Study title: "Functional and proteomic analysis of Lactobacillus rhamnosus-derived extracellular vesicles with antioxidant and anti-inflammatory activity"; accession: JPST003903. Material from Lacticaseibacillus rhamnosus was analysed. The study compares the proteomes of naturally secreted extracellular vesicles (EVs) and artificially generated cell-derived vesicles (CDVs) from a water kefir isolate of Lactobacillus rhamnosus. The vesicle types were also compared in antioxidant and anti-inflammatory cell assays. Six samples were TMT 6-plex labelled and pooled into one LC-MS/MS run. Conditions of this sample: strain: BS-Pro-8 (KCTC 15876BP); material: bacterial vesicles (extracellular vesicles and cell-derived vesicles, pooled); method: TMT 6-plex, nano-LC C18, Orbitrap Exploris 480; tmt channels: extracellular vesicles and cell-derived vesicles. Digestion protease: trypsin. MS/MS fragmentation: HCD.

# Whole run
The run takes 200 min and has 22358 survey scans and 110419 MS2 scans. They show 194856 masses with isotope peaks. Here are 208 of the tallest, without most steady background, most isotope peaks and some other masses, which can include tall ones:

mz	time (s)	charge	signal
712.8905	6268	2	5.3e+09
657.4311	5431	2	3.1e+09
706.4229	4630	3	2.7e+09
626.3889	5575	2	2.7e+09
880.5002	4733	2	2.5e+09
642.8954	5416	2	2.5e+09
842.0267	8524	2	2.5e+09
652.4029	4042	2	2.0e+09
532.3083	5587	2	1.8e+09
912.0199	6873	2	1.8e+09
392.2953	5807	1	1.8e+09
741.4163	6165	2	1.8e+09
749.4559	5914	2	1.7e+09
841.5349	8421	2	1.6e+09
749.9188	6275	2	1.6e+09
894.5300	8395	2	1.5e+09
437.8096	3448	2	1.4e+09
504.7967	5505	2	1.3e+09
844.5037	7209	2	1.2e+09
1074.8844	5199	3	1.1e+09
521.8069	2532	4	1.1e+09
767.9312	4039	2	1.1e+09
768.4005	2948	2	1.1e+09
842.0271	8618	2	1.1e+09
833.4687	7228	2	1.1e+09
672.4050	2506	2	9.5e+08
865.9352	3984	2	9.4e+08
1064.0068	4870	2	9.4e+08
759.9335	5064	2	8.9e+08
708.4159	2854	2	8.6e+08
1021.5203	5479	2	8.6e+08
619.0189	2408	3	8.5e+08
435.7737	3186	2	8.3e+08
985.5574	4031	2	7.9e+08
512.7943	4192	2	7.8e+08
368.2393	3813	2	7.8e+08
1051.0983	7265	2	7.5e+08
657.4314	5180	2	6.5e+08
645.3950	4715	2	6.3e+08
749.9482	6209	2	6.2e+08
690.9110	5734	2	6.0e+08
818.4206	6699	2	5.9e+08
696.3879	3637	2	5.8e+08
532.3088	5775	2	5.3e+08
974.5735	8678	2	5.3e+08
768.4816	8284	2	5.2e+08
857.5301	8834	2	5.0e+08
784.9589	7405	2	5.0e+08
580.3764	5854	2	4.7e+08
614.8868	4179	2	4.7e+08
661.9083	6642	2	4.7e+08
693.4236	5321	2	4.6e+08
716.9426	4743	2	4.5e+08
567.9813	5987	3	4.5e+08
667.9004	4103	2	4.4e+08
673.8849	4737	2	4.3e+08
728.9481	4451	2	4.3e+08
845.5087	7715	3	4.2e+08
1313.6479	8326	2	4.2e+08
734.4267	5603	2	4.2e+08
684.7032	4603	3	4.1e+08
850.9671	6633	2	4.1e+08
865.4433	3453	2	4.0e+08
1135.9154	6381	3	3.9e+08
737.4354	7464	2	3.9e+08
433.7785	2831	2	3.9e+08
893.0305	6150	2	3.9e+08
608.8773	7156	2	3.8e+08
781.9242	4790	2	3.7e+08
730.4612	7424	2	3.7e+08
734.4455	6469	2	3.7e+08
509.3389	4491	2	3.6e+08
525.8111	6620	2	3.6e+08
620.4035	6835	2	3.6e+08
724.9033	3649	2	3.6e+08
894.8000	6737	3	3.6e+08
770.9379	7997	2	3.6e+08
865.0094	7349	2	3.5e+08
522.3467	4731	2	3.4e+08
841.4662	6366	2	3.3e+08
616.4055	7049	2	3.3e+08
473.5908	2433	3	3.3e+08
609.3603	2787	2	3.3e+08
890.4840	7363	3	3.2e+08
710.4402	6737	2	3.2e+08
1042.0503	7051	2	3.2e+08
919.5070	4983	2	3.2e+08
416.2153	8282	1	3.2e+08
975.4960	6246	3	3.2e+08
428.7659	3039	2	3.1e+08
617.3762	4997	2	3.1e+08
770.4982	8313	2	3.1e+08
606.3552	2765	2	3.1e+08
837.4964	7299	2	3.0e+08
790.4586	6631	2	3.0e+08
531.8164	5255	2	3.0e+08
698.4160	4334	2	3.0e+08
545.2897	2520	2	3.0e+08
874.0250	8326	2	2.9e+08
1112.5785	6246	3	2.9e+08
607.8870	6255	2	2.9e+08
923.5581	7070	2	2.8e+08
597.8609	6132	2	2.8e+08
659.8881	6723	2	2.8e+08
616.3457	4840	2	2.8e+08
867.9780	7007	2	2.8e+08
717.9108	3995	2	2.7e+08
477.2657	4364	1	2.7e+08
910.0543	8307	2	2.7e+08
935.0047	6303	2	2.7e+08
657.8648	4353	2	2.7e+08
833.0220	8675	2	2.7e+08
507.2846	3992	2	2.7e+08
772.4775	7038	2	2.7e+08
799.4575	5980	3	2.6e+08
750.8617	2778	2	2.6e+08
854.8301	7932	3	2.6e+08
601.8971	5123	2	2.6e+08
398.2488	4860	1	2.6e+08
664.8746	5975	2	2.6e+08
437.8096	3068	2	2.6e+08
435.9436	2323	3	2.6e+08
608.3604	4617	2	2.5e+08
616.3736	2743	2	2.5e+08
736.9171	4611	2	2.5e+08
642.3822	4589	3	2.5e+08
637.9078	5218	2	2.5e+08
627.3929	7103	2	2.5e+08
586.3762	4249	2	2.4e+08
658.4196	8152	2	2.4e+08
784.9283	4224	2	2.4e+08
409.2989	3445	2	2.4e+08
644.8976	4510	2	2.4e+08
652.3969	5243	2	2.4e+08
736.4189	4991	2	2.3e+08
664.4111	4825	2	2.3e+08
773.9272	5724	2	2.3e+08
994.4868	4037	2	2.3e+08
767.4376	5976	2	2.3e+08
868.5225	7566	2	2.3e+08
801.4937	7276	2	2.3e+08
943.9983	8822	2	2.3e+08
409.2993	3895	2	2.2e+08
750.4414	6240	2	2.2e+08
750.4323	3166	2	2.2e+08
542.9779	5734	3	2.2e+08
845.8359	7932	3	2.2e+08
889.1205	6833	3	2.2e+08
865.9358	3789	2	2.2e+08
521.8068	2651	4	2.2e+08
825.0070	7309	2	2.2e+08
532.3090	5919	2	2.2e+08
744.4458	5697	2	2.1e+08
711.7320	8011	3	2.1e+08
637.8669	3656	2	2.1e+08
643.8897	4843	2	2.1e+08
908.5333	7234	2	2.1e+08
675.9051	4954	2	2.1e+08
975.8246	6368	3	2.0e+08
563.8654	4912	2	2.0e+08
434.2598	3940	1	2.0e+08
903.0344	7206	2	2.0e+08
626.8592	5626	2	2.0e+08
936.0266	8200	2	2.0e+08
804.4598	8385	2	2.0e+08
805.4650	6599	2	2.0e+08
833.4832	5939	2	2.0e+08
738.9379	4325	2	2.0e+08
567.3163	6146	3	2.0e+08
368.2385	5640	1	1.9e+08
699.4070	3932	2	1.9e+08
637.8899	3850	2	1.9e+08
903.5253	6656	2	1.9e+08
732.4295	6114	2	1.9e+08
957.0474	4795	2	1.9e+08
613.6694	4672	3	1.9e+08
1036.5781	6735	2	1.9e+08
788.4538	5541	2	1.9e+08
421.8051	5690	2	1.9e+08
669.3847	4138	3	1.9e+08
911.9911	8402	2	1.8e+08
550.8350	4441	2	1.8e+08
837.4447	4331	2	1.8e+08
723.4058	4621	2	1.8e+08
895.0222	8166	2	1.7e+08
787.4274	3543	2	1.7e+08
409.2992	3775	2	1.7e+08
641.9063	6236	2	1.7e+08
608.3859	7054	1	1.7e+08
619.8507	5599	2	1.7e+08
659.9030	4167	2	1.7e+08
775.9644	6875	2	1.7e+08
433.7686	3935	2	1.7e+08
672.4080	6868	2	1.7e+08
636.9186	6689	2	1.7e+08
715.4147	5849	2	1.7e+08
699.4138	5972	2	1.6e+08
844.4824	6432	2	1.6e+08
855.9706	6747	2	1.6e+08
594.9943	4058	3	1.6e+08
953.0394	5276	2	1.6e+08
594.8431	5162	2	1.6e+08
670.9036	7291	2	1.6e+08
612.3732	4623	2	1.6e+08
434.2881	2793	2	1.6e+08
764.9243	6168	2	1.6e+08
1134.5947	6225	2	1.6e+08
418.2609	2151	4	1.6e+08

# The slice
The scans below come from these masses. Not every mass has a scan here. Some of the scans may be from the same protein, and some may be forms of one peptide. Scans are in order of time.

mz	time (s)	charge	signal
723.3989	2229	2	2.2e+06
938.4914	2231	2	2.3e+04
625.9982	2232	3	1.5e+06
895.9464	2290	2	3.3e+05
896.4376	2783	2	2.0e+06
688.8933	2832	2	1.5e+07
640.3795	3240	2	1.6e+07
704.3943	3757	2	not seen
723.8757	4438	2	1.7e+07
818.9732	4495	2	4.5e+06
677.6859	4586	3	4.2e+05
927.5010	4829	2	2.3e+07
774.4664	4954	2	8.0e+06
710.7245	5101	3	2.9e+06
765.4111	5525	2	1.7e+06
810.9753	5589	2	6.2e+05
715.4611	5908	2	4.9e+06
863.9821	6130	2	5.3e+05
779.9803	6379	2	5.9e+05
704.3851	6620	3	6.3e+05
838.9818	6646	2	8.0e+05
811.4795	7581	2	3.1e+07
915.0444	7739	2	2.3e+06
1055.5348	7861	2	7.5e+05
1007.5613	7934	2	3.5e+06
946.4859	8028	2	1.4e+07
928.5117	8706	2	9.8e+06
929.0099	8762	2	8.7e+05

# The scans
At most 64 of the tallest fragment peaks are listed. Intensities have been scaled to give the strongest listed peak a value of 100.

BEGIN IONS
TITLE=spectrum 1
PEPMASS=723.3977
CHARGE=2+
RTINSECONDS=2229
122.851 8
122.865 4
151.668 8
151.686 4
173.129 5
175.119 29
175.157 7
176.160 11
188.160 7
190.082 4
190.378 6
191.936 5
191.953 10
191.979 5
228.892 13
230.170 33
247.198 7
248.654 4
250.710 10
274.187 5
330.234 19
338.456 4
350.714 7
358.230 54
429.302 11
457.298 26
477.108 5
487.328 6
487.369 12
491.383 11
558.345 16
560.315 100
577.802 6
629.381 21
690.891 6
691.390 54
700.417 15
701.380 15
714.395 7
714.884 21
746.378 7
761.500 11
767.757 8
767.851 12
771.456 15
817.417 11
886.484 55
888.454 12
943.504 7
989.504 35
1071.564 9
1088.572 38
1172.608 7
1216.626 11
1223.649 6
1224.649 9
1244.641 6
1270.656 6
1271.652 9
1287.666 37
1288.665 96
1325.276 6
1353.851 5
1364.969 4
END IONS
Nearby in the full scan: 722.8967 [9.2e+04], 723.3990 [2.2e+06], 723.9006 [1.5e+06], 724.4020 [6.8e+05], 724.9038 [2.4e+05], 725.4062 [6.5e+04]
Sequences that fit:
  (tmt)-QVTAAAN(deam)GQTVR (0.99)
Fragment annotation: 175.119 [y1]; 230.170 [whole tag]; 274.187 [y2]; 330.234 [a1]; 358.230 [b1]; 429.302 [a2]; 457.298 [b2]; 558.345 [b3]; 560.315 [y5]; 629.381 [b4]; 700.417 [b5]; 714.395 [precursor-H2O²⁺]; 714.884 [precursor-NH3²⁺]; 746.378 [y7]; 771.456 [b6]; 817.417 [y8]; 886.484 [b7]; 888.454 [y9]; 943.504 [b8]; 989.504 [y10]; 1071.564 [b9]; 1088.572 [y11]; 1172.608 [b10]

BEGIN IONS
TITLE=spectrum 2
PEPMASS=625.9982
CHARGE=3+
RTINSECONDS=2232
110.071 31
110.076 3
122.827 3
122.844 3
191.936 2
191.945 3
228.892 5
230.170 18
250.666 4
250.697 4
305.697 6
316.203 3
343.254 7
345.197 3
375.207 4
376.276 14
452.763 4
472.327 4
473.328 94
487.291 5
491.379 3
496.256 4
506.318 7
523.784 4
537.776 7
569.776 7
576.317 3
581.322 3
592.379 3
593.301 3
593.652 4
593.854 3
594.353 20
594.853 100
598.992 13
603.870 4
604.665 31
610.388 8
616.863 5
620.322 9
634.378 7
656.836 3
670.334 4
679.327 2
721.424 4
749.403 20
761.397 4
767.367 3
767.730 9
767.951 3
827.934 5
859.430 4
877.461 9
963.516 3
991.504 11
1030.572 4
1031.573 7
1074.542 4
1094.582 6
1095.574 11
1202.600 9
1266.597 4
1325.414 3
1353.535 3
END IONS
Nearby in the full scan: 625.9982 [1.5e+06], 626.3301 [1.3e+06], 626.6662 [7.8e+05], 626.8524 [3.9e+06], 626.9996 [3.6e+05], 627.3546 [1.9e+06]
Sequences that fit:
  (tmt)-LYQDQNM(ox)QHPK(tmt) (0.99)
Fragment annotation: 110.071 [Imm-H]; 230.170 [whole tag]; 305.697 [y3²⁺]; 343.254 [b1]; 376.276 [y1]; 473.328 [y2]; 506.318 [b2]; 592.379 [y3-H2O]; 604.665 [precursor-CH4SO³⁺]; 610.388 [y3]; 620.322 [precursor-NH3³⁺]; 634.378 [b3]; 721.424 [y4-NH3]; 749.403 [b4]; 767.367 [y10²⁺]; 877.461 [b5]; 963.516 [a6]; 991.504 [b6]; 1074.542 [b7-CH4SO]; 1202.600 [b8-CH4SO]; 1266.597 [b8]

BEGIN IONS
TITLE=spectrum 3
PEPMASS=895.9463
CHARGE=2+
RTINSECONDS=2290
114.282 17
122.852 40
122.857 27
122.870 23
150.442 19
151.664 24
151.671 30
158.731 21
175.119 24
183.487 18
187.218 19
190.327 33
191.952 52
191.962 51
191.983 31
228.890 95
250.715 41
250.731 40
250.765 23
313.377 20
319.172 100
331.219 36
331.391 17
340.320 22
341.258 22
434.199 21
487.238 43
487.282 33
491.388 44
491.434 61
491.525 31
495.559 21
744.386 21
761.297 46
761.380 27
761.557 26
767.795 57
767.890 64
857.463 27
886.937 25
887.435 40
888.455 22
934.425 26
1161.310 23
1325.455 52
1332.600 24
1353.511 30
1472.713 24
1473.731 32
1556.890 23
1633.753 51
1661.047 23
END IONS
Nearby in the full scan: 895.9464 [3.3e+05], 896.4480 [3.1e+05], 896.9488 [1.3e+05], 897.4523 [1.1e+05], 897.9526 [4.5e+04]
Sequences that fit:
  (tmt)-TQNGNLAQTAEDGSR (0.99)
Fragment annotation: 175.119 [y1]; 319.172 [y3]; 331.219 [b1]; 434.199 [y4]; 744.386 [b5]; 857.463 [b6]; 886.937 [precursor-H2O²⁺]; 887.435 [precursor-NH3²⁺]; 934.425 [y9]; 1332.600 [y13]; 1472.713 [b12]

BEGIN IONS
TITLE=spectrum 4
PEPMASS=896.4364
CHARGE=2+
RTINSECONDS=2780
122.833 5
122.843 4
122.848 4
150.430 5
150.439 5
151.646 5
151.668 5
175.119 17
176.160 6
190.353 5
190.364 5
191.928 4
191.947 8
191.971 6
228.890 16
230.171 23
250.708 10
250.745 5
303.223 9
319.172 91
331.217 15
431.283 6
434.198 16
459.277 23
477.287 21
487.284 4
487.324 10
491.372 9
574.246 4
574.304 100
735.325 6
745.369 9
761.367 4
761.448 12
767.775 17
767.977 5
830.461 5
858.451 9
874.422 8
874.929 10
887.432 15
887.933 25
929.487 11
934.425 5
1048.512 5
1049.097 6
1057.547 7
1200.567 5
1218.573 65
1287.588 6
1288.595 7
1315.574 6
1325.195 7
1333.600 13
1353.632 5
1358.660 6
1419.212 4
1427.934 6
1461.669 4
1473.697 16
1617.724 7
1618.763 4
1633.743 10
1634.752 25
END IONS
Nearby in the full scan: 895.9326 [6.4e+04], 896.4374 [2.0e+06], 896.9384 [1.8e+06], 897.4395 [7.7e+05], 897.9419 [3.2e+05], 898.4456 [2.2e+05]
Compared with scan 3, this peptide measures about 0.98 Da heavier. The peaks in common include scan 3's b1, y1, y3, y4 and y9. Shifted by that mass: that scan's b5 to 745.369, b6 to 858.451, b12 to 1473.697, y13 to 1333.600.
Sequences that fit:
  (tmt)-TQN(deam)GNLAQTAEDGSR (0.99)
Fragment annotation: 175.119 [y1]; 230.171 [whole tag]; 303.223 [a1]; 319.172 [y3]; 331.217 [b1]; 431.283 [a2]; 434.198 [y4]; 459.277 [b2]; 574.304 [b3]; 735.325 [y7]; 745.369 [b5]; 830.461 [a6]; 858.451 [b6]; 887.432 [precursor-H2O²⁺]; 887.933 [precursor-NH3²⁺]; 929.487 [b7]; 934.425 [y9]; 1057.547 [b8]; 1200.567 [y12-H2O]; 1218.573 [y12]; 1315.574 [y13-H2O]; 1333.600 [y13]; 1358.660 [b11]; 1461.669 [y14]; 1473.697 [b12]

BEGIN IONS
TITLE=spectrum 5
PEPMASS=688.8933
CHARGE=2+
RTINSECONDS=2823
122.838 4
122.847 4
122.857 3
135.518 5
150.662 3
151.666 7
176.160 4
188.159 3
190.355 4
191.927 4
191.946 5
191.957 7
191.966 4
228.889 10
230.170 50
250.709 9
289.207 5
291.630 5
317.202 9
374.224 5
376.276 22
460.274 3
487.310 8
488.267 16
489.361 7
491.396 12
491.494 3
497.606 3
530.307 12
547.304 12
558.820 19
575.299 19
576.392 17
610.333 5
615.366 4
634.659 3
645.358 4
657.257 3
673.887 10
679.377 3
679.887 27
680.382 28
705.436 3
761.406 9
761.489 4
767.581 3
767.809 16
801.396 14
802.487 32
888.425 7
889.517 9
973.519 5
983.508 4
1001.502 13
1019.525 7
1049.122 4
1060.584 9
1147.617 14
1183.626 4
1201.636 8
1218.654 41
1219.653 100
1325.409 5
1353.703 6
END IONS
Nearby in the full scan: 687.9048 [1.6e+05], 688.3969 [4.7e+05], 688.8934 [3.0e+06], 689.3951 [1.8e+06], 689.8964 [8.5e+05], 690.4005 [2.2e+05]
Sequences that fit:
  (tmt)-SGNSPESLK(tmt) (0.99)
Fragment annotation: 230.170 [whole tag]; 289.207 [a1]; 317.202 [b1]; 374.224 [b2]; 376.276 [y1]; 460.274 [a3]; 488.267 [b3]; 489.361 [y2]; 547.304 [a4]; 575.299 [b4]; 576.392 [y3]; 679.887 [precursor-H2O²⁺]; 680.382 [precursor-NH3²⁺]; 705.436 [y4]; 801.396 [b6]; 802.487 [y5]; 888.425 [b7]; 889.517 [y6]; 973.519 [a8]; 983.508 [b8-H2O]; 1001.502 [b8]; 1060.584 [y8]

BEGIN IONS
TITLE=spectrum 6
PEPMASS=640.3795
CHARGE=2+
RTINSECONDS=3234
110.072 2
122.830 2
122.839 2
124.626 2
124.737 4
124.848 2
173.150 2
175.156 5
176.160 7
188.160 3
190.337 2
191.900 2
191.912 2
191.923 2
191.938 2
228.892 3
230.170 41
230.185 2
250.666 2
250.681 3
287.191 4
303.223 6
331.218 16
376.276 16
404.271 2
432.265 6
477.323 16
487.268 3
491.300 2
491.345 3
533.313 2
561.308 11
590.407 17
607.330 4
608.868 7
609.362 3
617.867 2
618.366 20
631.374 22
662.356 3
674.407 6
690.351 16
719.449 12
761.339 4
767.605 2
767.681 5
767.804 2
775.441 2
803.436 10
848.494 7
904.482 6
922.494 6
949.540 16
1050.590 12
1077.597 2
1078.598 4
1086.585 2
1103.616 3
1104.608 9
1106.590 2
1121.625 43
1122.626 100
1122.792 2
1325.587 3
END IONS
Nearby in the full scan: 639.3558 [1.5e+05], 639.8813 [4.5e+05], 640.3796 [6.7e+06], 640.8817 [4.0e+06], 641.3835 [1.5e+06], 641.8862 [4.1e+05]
Sequences that fit:
  (tmt)-TTEELTK(tmt) (0.99)
Fragment annotation: 230.170 [whole tag]; 303.223 [a1]; 331.218 [b1]; 376.276 [y1]; 404.271 [a2]; 432.265 [b2]; 477.323 [y2]; 533.313 [a3]; 561.308 [b3]; 590.407 [y3]; 631.374 [precursor-H2O²⁺]; 662.356 [a4]; 690.351 [b4]; 719.449 [y4]; 775.441 [a5]; 803.436 [b5]; 848.494 [y5]; 904.482 [b6]; 949.540 [y6]

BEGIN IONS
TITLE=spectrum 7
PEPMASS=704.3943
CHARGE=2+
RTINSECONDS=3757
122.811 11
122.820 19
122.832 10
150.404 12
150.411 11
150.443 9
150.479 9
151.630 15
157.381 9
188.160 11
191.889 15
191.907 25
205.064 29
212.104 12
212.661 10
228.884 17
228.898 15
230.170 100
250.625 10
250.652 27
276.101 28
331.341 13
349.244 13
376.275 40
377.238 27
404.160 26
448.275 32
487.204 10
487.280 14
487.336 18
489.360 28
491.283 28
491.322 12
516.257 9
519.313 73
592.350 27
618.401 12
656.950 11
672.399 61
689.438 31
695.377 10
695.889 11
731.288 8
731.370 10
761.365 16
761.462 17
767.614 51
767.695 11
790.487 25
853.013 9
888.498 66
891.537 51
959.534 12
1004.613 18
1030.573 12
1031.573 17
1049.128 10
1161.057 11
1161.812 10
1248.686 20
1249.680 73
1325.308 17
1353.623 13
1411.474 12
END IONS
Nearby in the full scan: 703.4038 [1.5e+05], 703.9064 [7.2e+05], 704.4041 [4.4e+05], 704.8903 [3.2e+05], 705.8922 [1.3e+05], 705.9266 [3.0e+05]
Sequences that fit:
  M(ox)GAQITTAEIK(tmt) (0.99)
Fragment annotation: 205.064 [b2]; 212.104 [b3-CH4SO]; 230.170 [whole tag]; 276.101 [b3]; 376.275 [y1]; 404.160 [b4]; 489.360 [y2]; 618.401 [y3]; 689.438 [y4]; 695.377 [precursor-H2O²⁺]; 790.487 [y5]; 891.537 [y6]; 1004.613 [y7]

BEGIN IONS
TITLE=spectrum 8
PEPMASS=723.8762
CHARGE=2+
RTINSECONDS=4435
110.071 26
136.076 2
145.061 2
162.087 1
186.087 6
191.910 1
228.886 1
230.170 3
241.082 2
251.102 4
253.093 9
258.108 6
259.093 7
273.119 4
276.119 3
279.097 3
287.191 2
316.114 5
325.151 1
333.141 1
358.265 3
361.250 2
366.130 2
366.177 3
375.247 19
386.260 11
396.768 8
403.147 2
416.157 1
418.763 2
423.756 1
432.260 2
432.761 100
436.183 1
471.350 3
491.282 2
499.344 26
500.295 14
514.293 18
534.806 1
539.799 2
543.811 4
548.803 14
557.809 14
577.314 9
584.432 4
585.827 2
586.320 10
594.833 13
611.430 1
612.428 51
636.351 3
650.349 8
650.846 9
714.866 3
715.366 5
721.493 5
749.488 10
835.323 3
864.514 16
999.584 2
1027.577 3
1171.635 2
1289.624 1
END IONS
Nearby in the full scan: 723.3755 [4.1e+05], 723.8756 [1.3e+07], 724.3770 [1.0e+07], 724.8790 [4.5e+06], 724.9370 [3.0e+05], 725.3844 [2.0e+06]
Sequences that fit:
  (tmt)-GVILHDYSGQE (0.99)
Fragment annotation: 110.071 [Imm-H]; 136.076 [Imm-Y]; 145.061 [internal SG]; 186.087 [internal GQ]; 230.170 [whole tag]; 251.102 [internal YS]; 253.093 [internal HD]; 258.108 [y2-H2O]; 259.093 [y2-NH3]; 273.119 [internal SGQ]; 276.119 [y2]; 279.097 [internal DY]; 287.191 [b1]; 316.114 [y3-NH3]; 333.141 [y3]; 358.265 [a2]; 366.130 [internal DYS]; 366.177 [internal LHD]; 375.247 [b5²⁺]; 386.260 [b2]; 403.147 [y4-NH3]; 416.157 [internal HDY]; 423.756 [b6-H2O²⁺]; 432.761 [b6²⁺]; 436.183 [internal YSGQ]; 471.350 [a3]; 499.344 [b3]; 514.293 [b7²⁺]; 548.803 [b8-H2O²⁺]; 557.809 [b8²⁺]; 577.314 [b9-H2O²⁺]; 584.432 [a4]; 586.320 [b9²⁺]; 612.428 [b4]; 650.349 [b10²⁺]; 650.846 [b10²⁺+i]; 714.866 [precursor-H2O²⁺]; 715.366 [precursor-NH3²⁺]; 721.493 [a5]; 749.488 [b5]; 835.323 [y7]; 864.514 [b6]; 999.584 [a7]; 1027.577 [b7]; 1171.635 [b9]

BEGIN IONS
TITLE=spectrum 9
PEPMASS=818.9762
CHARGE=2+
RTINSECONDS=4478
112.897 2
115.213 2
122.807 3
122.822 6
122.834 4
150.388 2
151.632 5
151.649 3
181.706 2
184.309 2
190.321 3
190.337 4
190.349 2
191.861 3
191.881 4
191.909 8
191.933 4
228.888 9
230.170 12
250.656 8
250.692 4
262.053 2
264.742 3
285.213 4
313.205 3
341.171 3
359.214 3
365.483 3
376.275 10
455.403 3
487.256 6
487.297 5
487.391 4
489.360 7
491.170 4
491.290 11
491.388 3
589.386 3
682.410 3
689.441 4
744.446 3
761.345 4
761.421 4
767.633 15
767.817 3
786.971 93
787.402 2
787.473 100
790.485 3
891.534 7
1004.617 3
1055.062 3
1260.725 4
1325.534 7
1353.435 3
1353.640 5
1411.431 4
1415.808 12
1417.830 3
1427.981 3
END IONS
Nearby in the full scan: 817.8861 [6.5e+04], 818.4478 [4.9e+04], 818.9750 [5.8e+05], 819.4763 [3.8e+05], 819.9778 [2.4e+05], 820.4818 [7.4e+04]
Against scan 7, this peptide measures about 229.16 Da heavier. Shared peaks include that scan's y1, y2, y4, y5, y6 and y7.
Sequences that fit:
  (tmt)-M(ox)GAQITTAEIK(tmt) (0.90)
Fragment annotation: 230.170 [whole tag]; 376.275 [y1]; 487.256 [b3-H2O]; 489.360 [y2]; 682.410 [b5-CH4SO]; 689.441 [y4]; 786.971 [precursor-CH4SO²⁺]; 787.473 [precursor-CH4SO²⁺+i]; 790.485 [y5]; 891.534 [y6]; 1004.617 [y7]; 1260.725 [y10]

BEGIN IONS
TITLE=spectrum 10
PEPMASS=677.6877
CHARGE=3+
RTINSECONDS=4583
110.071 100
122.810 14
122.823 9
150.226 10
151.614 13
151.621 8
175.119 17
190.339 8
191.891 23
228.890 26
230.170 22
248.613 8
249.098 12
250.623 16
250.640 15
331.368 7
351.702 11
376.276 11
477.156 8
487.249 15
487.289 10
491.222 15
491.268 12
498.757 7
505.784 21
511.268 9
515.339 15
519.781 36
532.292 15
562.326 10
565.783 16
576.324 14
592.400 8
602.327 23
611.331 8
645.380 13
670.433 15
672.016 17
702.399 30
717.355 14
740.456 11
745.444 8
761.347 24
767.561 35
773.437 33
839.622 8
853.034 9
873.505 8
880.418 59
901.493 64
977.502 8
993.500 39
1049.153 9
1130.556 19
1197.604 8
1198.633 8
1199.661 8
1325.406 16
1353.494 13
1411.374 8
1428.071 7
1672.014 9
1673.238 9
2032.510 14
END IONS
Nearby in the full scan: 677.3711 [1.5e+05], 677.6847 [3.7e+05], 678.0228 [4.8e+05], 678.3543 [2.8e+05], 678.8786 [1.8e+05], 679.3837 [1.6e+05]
Sequences that fit:
  (tmt)-TSNLGAQHLYDQIGER (0.99)
Fragment annotation: 110.071 [Imm-H]; 175.119 [y1]; 230.170 [whole tag]; 511.268 [b8-NH3²⁺]; 519.781 [b8²⁺]; 532.292 [b3]; 565.783 [y9²⁺]; 576.324 [b9²⁺]; 602.327 [y5]; 645.380 [b4]; 672.016 [precursor-NH3³⁺]; 702.399 [b5]; 717.355 [y6]; 745.444 [a6]; 773.437 [b6]; 873.505 [a7]; 880.418 [y7]; 901.493 [b7]; 993.500 [y8]; 1130.556 [y9]

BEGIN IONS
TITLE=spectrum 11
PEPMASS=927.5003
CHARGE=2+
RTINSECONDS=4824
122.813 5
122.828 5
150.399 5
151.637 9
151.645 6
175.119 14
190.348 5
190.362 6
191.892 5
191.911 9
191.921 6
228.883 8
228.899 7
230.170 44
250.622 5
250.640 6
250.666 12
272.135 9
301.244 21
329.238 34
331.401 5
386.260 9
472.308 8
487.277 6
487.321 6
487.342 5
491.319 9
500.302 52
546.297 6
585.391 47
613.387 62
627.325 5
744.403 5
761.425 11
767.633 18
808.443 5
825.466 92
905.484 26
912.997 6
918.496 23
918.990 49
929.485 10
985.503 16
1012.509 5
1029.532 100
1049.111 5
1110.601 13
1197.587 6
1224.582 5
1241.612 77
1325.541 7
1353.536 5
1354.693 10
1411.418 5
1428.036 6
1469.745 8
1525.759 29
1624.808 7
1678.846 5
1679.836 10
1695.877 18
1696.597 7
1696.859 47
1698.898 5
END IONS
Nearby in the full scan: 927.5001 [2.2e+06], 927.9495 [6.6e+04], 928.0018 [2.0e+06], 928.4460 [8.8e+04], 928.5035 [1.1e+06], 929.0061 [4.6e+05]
Sequences that fit:
  (tmt)-VGNLPDTPSPTGTVNR (0.98)
Fragment annotation: 175.119 [y1]; 230.170 [whole tag]; 272.135 [y2-NH3]; 301.244 [a1]; 329.238 [b1]; 386.260 [b2]; 472.308 [a3]; 500.302 [b3]; 546.297 [y5]; 585.391 [a4]; 613.387 [b4]; 744.403 [y7]; 808.443 [b6-NH3]; 825.466 [b6]; 918.496 [precursor-H2O²⁺]; 918.990 [precursor-NH3²⁺]; 1012.509 [y10-NH3]; 1029.532 [y10]; 1110.601 [b9]; 1224.582 [y12-NH3]; 1241.612 [y12]; 1354.693 [y13]; 1525.759 [y15]

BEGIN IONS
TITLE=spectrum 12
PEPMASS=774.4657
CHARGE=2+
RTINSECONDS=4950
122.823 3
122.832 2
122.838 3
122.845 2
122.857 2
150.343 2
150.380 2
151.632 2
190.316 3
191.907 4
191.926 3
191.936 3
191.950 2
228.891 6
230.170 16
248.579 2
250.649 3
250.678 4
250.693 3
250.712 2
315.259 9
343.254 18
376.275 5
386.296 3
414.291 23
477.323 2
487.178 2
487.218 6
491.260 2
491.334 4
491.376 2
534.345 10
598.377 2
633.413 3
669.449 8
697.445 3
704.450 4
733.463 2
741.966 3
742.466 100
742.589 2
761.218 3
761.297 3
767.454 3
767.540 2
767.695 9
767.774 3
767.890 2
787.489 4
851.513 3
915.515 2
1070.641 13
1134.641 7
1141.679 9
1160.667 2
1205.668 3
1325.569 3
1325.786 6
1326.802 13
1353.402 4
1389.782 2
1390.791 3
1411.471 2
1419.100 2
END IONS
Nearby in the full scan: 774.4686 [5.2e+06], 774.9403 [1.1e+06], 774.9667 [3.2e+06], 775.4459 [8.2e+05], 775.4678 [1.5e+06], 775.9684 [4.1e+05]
Sequences that fit:
  (tmt)-IAPSVM(ox)AVGTK(tmt) (0.99)
Fragment annotation: 230.170 [whole tag]; 315.259 [a1]; 343.254 [b1]; 376.275 [y1]; 386.296 [a2]; 414.291 [b2]; 477.323 [y2]; 534.345 [y3]; 598.377 [b4]; 633.413 [y4]; 669.449 [a5]; 697.445 [b5]; 704.450 [y5]; 742.466 [precursor-CH4SO²⁺]; 787.489 [y6-CH4SO]; 851.513 [b7-CH4SO]; 915.515 [b7]; 1070.641 [y9-CH4SO]; 1134.641 [y9]; 1141.679 [y10-CH4SO]; 1205.668 [y10]

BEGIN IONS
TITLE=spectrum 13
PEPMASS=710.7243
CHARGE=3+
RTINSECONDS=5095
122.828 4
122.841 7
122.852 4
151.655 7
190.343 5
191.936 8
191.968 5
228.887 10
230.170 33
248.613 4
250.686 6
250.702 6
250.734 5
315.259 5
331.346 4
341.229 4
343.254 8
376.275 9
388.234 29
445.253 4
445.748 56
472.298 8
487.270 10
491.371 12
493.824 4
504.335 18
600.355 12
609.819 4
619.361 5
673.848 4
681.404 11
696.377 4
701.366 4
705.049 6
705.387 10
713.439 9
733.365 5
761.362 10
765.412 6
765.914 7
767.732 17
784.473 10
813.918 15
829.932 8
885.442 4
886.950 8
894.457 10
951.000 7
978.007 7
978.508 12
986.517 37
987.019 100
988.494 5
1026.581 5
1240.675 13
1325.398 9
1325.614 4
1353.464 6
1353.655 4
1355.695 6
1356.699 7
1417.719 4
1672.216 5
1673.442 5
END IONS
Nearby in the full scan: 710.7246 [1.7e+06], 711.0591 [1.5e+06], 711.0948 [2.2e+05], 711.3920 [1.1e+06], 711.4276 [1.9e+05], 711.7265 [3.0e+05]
Sequences that fit:
  (tmt)-LEQLAQNVDDRDQK(tmt) (0.99)
Fragment annotation: 230.170 [whole tag]; 315.259 [a1]; 343.254 [b1]; 376.275 [y1]; 388.234 [y4²⁺]; 445.748 [y5²⁺]; 472.298 [b2]; 504.335 [y2]; 600.355 [b3]; 609.819 [y8²⁺]; 619.361 [y3]; 673.848 [y9²⁺]; 705.049 [precursor-NH3³⁺]; 705.387 [precursor-NH3³⁺+i]; 713.439 [b4]; 765.914 [y11²⁺]; 784.473 [b5]; 813.918 [b12²⁺]; 829.932 [y12²⁺]; 885.442 [y13-H2O²⁺]; 894.457 [y13²⁺]; 988.494 [y6-NH3]; 1026.581 [b7]; 1240.675 [b9]; 1355.695 [b10]; 1356.699 [b10+i]; 1417.719 [y10]

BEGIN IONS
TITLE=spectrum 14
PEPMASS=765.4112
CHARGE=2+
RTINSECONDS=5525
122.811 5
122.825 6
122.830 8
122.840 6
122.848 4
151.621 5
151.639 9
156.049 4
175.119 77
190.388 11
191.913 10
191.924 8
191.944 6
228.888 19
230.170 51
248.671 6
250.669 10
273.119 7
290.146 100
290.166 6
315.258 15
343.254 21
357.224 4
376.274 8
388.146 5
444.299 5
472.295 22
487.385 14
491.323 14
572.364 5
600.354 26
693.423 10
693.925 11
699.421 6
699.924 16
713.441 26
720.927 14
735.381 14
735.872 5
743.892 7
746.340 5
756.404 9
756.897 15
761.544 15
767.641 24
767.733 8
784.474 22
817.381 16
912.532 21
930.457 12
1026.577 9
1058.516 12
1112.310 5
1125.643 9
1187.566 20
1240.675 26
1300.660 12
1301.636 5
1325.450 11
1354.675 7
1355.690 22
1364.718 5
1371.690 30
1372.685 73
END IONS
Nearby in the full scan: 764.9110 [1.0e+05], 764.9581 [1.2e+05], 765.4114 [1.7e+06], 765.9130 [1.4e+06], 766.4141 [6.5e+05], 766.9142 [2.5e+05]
Relative to scan 13, the neutral mass is about 600.34 Da lighter. Shared peaks include scan 13's b1, b2, b3, b4, b5, b7, b9 and b10. Moved by the same mass: that scan's y10 to 817.381 (y7 here).
Sequences that fit:
  (tmt)-LEQLAQNVDDR (0.99)
Fragment annotation: 175.119 [y1]; 230.170 [whole tag]; 273.119 [y2-NH3]; 290.146 [y2]; 315.258 [a1]; 343.254 [b1]; 388.146 [y3-NH3]; 444.299 [a2]; 472.295 [b2]; 572.364 [a3]; 600.354 [b3]; 713.441 [b4]; 746.340 [y6]; 756.404 [precursor-H2O²⁺]; 756.897 [precursor-NH3²⁺]; 784.474 [b5]; 817.381 [y7]; 912.532 [b6]; 930.457 [y8]; 1026.577 [b7]; 1058.516 [y9]; 1125.643 [b8]; 1187.566 [y10]; 1240.675 [b9]; 1355.690 [b10]

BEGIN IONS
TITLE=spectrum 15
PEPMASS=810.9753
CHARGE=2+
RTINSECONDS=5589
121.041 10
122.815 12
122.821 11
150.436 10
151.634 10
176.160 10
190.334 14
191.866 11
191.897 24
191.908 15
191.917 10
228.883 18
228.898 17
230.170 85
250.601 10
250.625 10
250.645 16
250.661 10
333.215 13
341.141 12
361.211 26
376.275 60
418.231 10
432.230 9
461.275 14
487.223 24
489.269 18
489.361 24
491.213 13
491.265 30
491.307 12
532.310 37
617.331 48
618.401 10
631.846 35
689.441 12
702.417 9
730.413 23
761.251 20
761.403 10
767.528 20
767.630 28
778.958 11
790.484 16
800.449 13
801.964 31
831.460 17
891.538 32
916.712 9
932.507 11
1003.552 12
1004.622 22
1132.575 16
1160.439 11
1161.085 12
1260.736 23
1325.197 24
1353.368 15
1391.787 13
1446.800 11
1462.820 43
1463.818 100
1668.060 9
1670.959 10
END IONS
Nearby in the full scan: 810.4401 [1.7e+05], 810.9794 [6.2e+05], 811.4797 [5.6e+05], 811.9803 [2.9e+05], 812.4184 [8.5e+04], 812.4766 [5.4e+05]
Against scan 9, this peptide measures about 16.00 Da lighter. The peaks in common include scan 9's y1, y2, y4, y5, y6, y7 and y10.
Sequences that fit:
  (tmt)-MGAQITTAEIK(tmt) (0.99)
Fragment annotation: 230.170 [whole tag]; 333.215 [a1]; 361.211 [b1]; 376.275 [y1]; 418.231 [b2]; 461.275 [a3]; 489.269 [b3]; 489.361 [y2]; 617.331 [b4]; 618.401 [y3]; 689.441 [y4]; 702.417 [a5]; 730.413 [b5]; 790.484 [y5]; 801.964 [precursor-H2O²⁺]; 831.460 [b6]; 891.538 [y6]; 932.507 [b7]; 1003.552 [b8]; 1004.622 [y7]; 1132.575 [b9]; 1260.736 [y10]

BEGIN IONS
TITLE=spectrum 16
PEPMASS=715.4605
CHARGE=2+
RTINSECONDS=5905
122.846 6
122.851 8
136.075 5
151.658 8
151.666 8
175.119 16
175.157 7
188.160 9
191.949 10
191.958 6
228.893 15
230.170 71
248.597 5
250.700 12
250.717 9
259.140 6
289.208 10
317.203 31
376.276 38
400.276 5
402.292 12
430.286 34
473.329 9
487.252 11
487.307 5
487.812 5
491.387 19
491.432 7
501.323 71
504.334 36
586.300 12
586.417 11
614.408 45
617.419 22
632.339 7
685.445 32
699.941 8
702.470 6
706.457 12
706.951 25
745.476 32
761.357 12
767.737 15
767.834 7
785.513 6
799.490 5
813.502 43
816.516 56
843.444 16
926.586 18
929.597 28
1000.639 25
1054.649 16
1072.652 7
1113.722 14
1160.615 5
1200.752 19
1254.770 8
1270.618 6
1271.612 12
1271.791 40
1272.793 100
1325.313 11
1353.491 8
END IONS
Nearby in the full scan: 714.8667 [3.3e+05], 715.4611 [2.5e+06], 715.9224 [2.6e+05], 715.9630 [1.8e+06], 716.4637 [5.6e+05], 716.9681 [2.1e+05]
Sequences that fit:
  (tmt)-SLAIAQIQK(tmt) (0.99)
Fragment annotation: 230.170 [whole tag]; 289.208 [a1]; 317.203 [b1]; 376.276 [y1]; 402.292 [a2]; 430.286 [b2]; 473.329 [a3]; 487.307 [y2-NH3]; 501.323 [b3]; 504.334 [y2]; 586.417 [a4]; 614.408 [b4]; 617.419 [y3]; 685.445 [b5]; 706.457 [precursor-H2O²⁺]; 706.951 [precursor-NH3²⁺]; 745.476 [y4]; 785.513 [a6]; 799.490 [y5-NH3]; 813.502 [b6]; 816.516 [y5]; 926.586 [b7]; 929.597 [y6]; 1000.639 [y7]; 1054.649 [b8]; 1113.722 [y8]

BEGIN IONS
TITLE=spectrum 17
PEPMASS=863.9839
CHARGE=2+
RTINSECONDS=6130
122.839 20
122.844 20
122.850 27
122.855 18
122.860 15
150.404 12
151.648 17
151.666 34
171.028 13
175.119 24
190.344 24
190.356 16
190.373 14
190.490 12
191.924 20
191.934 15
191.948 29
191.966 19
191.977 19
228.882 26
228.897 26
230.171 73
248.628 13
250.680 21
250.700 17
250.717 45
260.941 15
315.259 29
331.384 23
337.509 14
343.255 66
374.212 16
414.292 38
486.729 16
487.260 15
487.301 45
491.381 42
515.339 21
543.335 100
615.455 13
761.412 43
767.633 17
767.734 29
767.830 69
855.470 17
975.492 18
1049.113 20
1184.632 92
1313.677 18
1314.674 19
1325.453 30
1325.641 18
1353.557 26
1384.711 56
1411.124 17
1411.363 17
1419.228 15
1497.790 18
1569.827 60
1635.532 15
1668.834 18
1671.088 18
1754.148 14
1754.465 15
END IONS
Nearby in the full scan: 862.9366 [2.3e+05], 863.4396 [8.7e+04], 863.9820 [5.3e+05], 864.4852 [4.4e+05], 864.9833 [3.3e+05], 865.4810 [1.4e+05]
Sequences that fit:
  (tmt)-IAEPIALSAEEQAR (0.60)
Fragment annotation: 175.119 [y1]; 230.171 [whole tag]; 315.259 [a1]; 343.255 [b1]; 374.212 [y3]; 414.292 [b2]; 515.339 [a3]; 543.335 [b3]; 855.470 [precursor-NH3²⁺]; 1184.632 [y11]; 1313.677 [y12]; 1314.674 [y12+i]; 1384.711 [y13]

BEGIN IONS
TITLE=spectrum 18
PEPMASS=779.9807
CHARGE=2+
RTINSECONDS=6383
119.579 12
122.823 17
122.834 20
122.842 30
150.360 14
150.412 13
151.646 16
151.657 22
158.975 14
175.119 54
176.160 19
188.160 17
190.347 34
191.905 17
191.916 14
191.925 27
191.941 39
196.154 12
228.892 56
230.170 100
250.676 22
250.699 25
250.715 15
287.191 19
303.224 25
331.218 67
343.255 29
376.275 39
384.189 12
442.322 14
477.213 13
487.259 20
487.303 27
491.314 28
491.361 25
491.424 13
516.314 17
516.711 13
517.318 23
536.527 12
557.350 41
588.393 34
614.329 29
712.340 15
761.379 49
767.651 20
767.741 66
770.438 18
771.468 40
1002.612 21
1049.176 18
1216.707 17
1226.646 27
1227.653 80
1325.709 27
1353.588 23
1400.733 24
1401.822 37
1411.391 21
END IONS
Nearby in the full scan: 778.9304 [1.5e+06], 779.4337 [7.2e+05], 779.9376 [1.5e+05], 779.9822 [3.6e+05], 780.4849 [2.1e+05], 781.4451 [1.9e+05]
Sequences that fit:
  (tmt)-IVDTINQAVK(tmt) (0.55)
Fragment annotation: 230.170 [whole tag]; 343.255 [b1]; 376.275 [y1]; 442.322 [b2]; 557.350 [b3]; 1002.612 [y7]; 1216.707 [y9]

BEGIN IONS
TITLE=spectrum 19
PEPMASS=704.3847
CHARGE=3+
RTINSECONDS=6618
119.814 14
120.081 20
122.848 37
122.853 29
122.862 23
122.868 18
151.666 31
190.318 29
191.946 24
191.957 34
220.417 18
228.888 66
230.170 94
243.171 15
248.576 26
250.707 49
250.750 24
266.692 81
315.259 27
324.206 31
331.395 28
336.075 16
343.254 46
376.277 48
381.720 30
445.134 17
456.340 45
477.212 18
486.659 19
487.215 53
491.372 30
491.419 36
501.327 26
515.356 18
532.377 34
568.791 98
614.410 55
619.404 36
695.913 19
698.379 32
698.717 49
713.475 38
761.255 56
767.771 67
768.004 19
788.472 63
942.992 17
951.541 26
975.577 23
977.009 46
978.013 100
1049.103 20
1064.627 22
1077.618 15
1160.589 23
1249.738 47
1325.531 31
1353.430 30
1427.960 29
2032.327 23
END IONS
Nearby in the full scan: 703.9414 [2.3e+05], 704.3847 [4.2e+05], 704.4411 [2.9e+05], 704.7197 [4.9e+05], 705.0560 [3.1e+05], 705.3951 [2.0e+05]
Sequences that fit:
  (tmt)-SALLVFDTASDDDK(tmt)R (0.99)
Fragment annotation: 120.081 [Imm-F]; 230.170 [whole tag]; 266.692 [y2²⁺]; 324.206 [y3²⁺]; 381.720 [y4²⁺]; 501.327 [b3]; 515.356 [y2-NH3]; 532.377 [y2]; 568.791 [y8²⁺]; 614.410 [b4]; 698.379 [precursor-H2O³⁺]; 698.717 [precursor-NH3³⁺]; 713.475 [b5]; 975.577 [b7]

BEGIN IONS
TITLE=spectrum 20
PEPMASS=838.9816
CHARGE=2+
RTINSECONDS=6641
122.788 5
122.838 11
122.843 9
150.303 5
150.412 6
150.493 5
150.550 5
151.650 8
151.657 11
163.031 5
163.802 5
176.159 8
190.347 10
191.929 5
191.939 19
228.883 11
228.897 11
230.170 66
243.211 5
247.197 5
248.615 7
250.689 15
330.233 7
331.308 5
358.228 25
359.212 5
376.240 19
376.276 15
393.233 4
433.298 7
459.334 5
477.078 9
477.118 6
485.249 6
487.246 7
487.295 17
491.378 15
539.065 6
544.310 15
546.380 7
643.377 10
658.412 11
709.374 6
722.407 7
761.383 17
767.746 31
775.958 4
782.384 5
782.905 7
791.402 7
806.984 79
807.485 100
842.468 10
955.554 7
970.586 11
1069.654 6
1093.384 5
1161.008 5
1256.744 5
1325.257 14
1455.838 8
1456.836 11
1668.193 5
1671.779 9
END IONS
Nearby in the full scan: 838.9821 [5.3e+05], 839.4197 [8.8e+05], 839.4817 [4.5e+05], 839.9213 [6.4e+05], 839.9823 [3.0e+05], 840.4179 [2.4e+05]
Sequences that fit:
  (tmt)-QWVQAIAAM(ox)GK(tmt) (0.90)
Fragment annotation: 230.170 [whole tag]; 330.233 [a1]; 358.228 [b1]; 376.276 [y1]; 433.298 [y2]; 544.310 [b2]; 643.377 [b3]; 658.412 [y5-CH4SO]; 722.407 [y5]; 806.984 [precursor-CH4SO²⁺]; 807.485 [precursor-CH4SO²⁺+i]; 842.468 [b5]; 955.554 [b6]; 970.586 [y8-CH4SO]; 1069.654 [y9-CH4SO]

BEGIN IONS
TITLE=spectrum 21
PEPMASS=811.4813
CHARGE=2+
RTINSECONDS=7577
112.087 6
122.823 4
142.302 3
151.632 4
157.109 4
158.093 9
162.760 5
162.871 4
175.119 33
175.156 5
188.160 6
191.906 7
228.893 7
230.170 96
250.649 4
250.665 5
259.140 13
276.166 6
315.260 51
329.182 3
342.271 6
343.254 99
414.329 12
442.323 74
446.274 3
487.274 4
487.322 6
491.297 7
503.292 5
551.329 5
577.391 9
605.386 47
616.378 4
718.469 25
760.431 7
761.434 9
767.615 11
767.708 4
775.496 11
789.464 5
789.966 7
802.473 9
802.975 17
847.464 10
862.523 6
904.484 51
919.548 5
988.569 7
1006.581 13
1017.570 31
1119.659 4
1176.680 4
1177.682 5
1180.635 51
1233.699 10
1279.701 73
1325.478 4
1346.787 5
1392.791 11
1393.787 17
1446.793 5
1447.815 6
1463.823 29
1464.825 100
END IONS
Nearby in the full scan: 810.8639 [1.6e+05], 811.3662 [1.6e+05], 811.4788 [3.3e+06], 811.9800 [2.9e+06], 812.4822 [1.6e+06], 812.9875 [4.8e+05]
Sequences that fit:
  (tmt)-IVYLGSGSLGGLTR (0.99)
Fragment annotation: 112.087 [Imm-R-NH3]; 157.109 [y1-H2O]; 158.093 [y1-NH3]; 175.119 [y1]; 230.170 [whole tag]; 259.140 [y2-NH3]; 276.166 [y2]; 315.260 [a1]; 329.182 [internal GGLT]; 343.254 [b1]; 414.329 [a2]; 442.323 [b2]; 446.274 [y4]; 503.292 [y5]; 577.391 [a3]; 605.386 [b3]; 616.378 [y6]; 718.469 [b4]; 760.431 [y8]; 775.496 [b5]; 802.473 [precursor-H2O²⁺]; 847.464 [y9]; 862.523 [b6]; 904.484 [y10]; 919.548 [b7]; 988.569 [b8-H2O]; 1006.581 [b8]; 1017.570 [y11]; 1119.659 [b9]; 1176.680 [b10]; 1177.682 [b10+i]; 1180.635 [y12]; 1233.699 [b11]; 1279.701 [y13]; 1346.787 [b12]

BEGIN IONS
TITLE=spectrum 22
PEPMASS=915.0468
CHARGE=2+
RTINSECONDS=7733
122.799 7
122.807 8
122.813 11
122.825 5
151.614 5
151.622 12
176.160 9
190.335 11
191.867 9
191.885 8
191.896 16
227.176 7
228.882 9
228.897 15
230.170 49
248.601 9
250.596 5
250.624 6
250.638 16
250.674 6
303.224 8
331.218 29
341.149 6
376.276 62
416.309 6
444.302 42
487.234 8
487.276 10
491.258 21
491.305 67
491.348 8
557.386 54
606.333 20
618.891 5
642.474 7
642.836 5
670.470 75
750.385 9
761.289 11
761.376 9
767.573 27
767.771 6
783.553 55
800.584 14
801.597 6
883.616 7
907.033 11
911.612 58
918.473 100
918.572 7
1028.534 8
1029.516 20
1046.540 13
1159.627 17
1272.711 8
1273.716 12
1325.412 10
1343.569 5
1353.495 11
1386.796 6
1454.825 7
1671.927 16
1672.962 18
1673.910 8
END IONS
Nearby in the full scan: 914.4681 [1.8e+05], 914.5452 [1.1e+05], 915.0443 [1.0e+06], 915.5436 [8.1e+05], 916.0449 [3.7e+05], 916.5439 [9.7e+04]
Sequences that fit:
  (tmt)-TLLLLQPAGSN(deam)DK(tmt) (0.99)
Fragment annotation: 227.176 [internal LL]; 230.170 [whole tag]; 303.224 [a1]; 331.218 [b1]; 376.276 [y1]; 416.309 [a2]; 444.302 [b2]; 491.305 [y2]; 557.386 [b3]; 606.333 [y3]; 642.474 [a4]; 670.470 [b4]; 750.385 [y5]; 783.553 [b5]; 883.616 [a6]; 911.612 [b6]; 918.473 [y7]; 1028.534 [y8-H2O]; 1029.516 [y8-NH3]; 1046.540 [y8]; 1159.627 [y9]; 1272.711 [y10]; 1273.716 [y10+i]

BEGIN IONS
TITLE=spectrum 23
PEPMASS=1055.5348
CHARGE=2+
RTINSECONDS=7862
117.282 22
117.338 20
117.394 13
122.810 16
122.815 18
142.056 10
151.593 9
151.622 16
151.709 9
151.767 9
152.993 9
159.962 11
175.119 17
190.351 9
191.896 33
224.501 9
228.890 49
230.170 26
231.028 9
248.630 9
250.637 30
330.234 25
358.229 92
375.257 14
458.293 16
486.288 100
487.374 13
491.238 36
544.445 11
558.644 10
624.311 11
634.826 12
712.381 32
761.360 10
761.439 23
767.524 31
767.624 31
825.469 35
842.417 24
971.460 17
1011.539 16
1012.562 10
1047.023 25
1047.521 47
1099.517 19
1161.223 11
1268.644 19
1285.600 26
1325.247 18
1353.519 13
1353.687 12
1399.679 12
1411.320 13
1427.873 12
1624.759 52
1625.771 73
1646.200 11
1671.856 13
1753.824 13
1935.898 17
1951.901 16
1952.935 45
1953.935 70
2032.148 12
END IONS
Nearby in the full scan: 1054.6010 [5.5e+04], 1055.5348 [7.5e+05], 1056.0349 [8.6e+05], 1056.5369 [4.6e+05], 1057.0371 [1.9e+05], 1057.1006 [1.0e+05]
Sequences that fit:
  (tmt)-QQPELWQEAFANYTR (0.99)
Fragment annotation: 175.119 [y1]; 230.170 [whole tag]; 330.234 [a1]; 358.229 [b1]; 458.293 [a2]; 486.288 [b2]; 624.311 [y5]; 712.381 [b4]; 825.469 [b5]; 842.417 [y7]; 971.460 [y8]; 1011.539 [b6]; 1047.023 [precursor-NH3²⁺]; 1047.521 [precursor-NH3²⁺+i]; 1099.517 [y9]; 1268.644 [b8]; 1285.600 [y10]

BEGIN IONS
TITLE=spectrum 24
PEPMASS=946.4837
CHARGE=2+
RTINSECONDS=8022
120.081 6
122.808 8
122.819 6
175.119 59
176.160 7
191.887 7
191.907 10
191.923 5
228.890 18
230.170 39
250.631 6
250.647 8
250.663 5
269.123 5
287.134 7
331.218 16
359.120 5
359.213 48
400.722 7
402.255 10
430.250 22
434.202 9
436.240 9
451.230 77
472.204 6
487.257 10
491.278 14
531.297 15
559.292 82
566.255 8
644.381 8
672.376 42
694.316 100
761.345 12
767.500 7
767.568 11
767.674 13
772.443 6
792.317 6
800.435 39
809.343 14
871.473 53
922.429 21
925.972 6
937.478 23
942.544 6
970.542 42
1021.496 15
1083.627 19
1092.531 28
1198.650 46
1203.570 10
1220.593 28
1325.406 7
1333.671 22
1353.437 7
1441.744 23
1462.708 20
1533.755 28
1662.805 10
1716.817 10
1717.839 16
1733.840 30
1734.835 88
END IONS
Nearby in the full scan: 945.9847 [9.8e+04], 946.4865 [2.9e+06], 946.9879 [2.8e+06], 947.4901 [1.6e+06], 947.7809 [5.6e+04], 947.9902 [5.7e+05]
Sequences that fit:
  (tmt)-EAEIQAVLDQDFER (0.99)
Fragment annotation: 120.081 [Imm-F]; 175.119 [y1]; 230.170 [whole tag]; 287.134 [y2-NH3]; 331.218 [a1]; 359.120 [internal DQD]; 359.213 [b1]; 402.255 [a2]; 430.250 [b2]; 434.202 [y3-NH3]; 451.230 [y3]; 472.204 [internal LDQD]; 531.297 [a3]; 559.292 [b3]; 566.255 [y4]; 644.381 [a4]; 672.376 [b4]; 694.316 [y5]; 772.443 [a5]; 792.317 [y6-NH3]; 800.435 [b5]; 809.343 [y6]; 871.473 [b6]; 922.429 [y7]; 937.478 [precursor-H2O²⁺]; 942.544 [a7]; 970.542 [b7]; 1021.496 [y8]; 1083.627 [b8]; 1092.531 [y9]; 1198.650 [b9]; 1203.570 [y10-NH3]; 1220.593 [y10]; 1333.671 [y11]; 1441.744 [b11]; 1462.708 [y12]; 1533.755 [y13]; 1717.839 [b13]

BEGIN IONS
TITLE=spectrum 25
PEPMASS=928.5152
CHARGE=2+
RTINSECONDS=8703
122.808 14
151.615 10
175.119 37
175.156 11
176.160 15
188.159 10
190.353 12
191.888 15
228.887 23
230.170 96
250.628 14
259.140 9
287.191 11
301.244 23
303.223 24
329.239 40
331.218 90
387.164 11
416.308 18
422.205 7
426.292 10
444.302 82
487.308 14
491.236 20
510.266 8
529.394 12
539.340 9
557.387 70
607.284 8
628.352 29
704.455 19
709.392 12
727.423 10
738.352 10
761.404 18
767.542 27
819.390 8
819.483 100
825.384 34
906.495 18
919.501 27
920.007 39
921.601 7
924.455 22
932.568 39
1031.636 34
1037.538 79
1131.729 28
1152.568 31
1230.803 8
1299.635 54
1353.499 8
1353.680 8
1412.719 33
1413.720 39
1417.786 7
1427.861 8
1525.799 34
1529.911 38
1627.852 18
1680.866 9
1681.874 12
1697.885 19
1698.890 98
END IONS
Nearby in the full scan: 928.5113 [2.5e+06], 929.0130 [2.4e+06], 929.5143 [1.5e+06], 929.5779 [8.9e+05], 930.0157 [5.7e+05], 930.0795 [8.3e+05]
Sequences that fit:
  (tmt)-TLLFDLVSNNAYTR (0.99)
Fragment annotation: 175.119 [y1]; 230.170 [whole tag]; 259.140 [y2-NH3]; 303.223 [a1]; 331.218 [b1]; 387.164 [internal SNNA]; 416.308 [a2]; 422.205 [y3-NH3]; 426.292 [b2-H2O]; 444.302 [b2]; 510.266 [y4]; 529.394 [a3]; 557.387 [b3]; 607.284 [y5-NH3]; 704.455 [b4]; 738.352 [y6]; 819.483 [b5]; 825.384 [y7]; 919.501 [precursor-H2O²⁺]; 920.007 [precursor-H2O²⁺+i]; 924.455 [y8]; 932.568 [b6]; 1031.636 [b7]; 1037.538 [y9]; 1152.568 [y10]; 1299.635 [y11]; 1412.719 [y12]; 1413.720 [y12+i]; 1417.786 [b11]; 1525.799 [y13]

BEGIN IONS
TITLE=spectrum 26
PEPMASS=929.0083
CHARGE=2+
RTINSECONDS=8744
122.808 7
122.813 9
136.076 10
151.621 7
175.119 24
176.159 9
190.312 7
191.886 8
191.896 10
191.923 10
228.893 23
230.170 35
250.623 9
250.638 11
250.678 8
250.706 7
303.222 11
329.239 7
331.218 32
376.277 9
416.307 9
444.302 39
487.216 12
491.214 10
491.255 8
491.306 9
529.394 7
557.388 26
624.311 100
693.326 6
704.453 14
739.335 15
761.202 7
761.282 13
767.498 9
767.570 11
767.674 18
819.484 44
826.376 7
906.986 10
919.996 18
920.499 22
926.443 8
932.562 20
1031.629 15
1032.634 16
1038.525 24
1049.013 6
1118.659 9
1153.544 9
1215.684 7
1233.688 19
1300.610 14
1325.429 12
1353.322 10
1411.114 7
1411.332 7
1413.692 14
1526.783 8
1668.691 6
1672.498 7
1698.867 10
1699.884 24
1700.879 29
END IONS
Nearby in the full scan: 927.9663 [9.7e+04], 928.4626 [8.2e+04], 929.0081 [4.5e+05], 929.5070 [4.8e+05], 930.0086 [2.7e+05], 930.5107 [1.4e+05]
Relative to scan 25, this peptide measures about 0.99 Da heavier. The peaks in common include scan 25's b1, b2, b3, b4, b5, b6, b7 and y1. Shifted by that mass: scan 25's y6 to 739.335, y7 to 826.376, y9 to 1038.525, y10 to 1153.544, y11 to 1300.610.
Sequences that fit:
  (tmt)-TLLFDLVSN(deam)NAYTR (0.99)
Fragment annotation: 136.076 [Imm-Y]; 175.119 [y1]; 230.170 [whole tag]; 303.222 [a1]; 331.218 [b1]; 416.307 [a2]; 444.302 [b2]; 529.394 [a3]; 557.388 [b3]; 624.311 [y5]; 704.453 [b4]; 739.335 [y6]; 819.484 [b5]; 826.376 [y7]; 919.996 [precursor-H2O²⁺]; 920.499 [precursor-NH3²⁺]; 932.562 [b6]; 1031.629 [b7]; 1032.634 [b7+i]; 1038.525 [y9]; 1118.659 [b8]; 1153.544 [y10]; 1215.684 [b9-H2O]; 1233.688 [b9]; 1300.610 [y11]; 1413.692 [y12]; 1526.783 [y13]

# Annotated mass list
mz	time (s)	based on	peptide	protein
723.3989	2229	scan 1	(tmt)-QVTAAAN(deam)GQTVR	agaS
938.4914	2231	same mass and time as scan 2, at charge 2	(tmt)-LYQDQNM(ox)QHPK(tmt)	FliK family flagellar hook-length control protein (A0A508YI06)
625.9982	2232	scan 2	(tmt)-LYQDQNM(ox)QHPK(tmt)	FliK family flagellar hook-length control protein (A0A508YI06)
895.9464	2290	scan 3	(tmt)-TQNGNLAQTAEDGSR	FliK family flagellar hook-length control protein (A0A508YI06)
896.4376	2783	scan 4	(tmt)-TQN(deam)GNLAQTAEDGSR	FliK family flagellar hook-length control protein (A0A508YI06)
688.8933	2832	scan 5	(tmt)-SGNSPESLK(tmt)	agaS
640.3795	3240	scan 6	(tmt)-TTEELTK(tmt)	agaS
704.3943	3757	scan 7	M(ox)GAQITTAEIK(tmt)	agaS
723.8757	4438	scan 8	(tmt)-GVILHDYSGQE	agaS
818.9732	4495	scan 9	(tmt)-M(ox)GAQITTAEIK(tmt)	agaS
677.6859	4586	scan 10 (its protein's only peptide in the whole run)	(tmt)-TSNLGAQHLYDQIGER	N-acetyltransferase (A0AAP8LX37) (rests on one peptide)
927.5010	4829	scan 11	(tmt)-VGNLPDTPSPTGTVNR	agaS
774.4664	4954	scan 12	(tmt)-IAPSVM(ox)AVGTK(tmt)	agaS
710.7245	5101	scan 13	(tmt)-LEQLAQNVDDRDQK(tmt)	FliK family flagellar hook-length control protein (A0A508YI06)
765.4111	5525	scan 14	(tmt)-LEQLAQNVDDR	FliK family flagellar hook-length control protein (A0A508YI06)
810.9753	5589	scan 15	(tmt)-MGAQITTAEIK(tmt)	agaS
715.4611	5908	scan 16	(tmt)-SLAIAQIQK(tmt)	FliK family flagellar hook-length control protein (A0A508YI06)
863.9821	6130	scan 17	(tmt)-IAEPIALSAEEQAR (uncertain)	priA, if the peptide is right
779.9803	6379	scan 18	(tmt)-IVDTINQAVK(tmt) (uncertain)	priA, if the peptide is right
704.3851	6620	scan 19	(tmt)-SALLVFDTASDDDK(tmt)R	agaS
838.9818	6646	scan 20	(tmt)-QWVQAIAAM(ox)GK(tmt)	agaS
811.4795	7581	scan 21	(tmt)-IVYLGSGSLGGLTR	agaS
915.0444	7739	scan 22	(tmt)-TLLLLQPAGSN(deam)DK(tmt)	agaS
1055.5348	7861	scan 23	(tmt)-QQPELWQEAFANYTR	agaS
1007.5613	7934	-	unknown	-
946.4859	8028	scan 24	(tmt)-EAEIQAVLDQDFER	agaS
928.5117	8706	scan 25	(tmt)-TLLFDLVSNNAYTR	agaS
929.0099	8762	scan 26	(tmt)-TLLFDLVSN(deam)NAYTR	agaS

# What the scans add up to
- Scans 1, 5, 6, 7, 8, 9, 11, 12, 15, 19, 20, 21, 22, 23, 24, 25 and 26: 14 peptides of SIS domain-containing protein (agaS, A0AAP8IZZ0). These scans cover residues 5-37, 48-59, 120-128, 163-175, 189-214, 220-247, 283-296, 311-321, 364-379 and 383-393 of its 393 residues.
- Scans 2, 3, 4, 13, 14 and 16: 5 peptides of FliK family flagellar hook-length control protein (E6L36_00690, A0A508YI06). These scans cover residues 73-86, 111-125 and 155-174 of its 402 residues.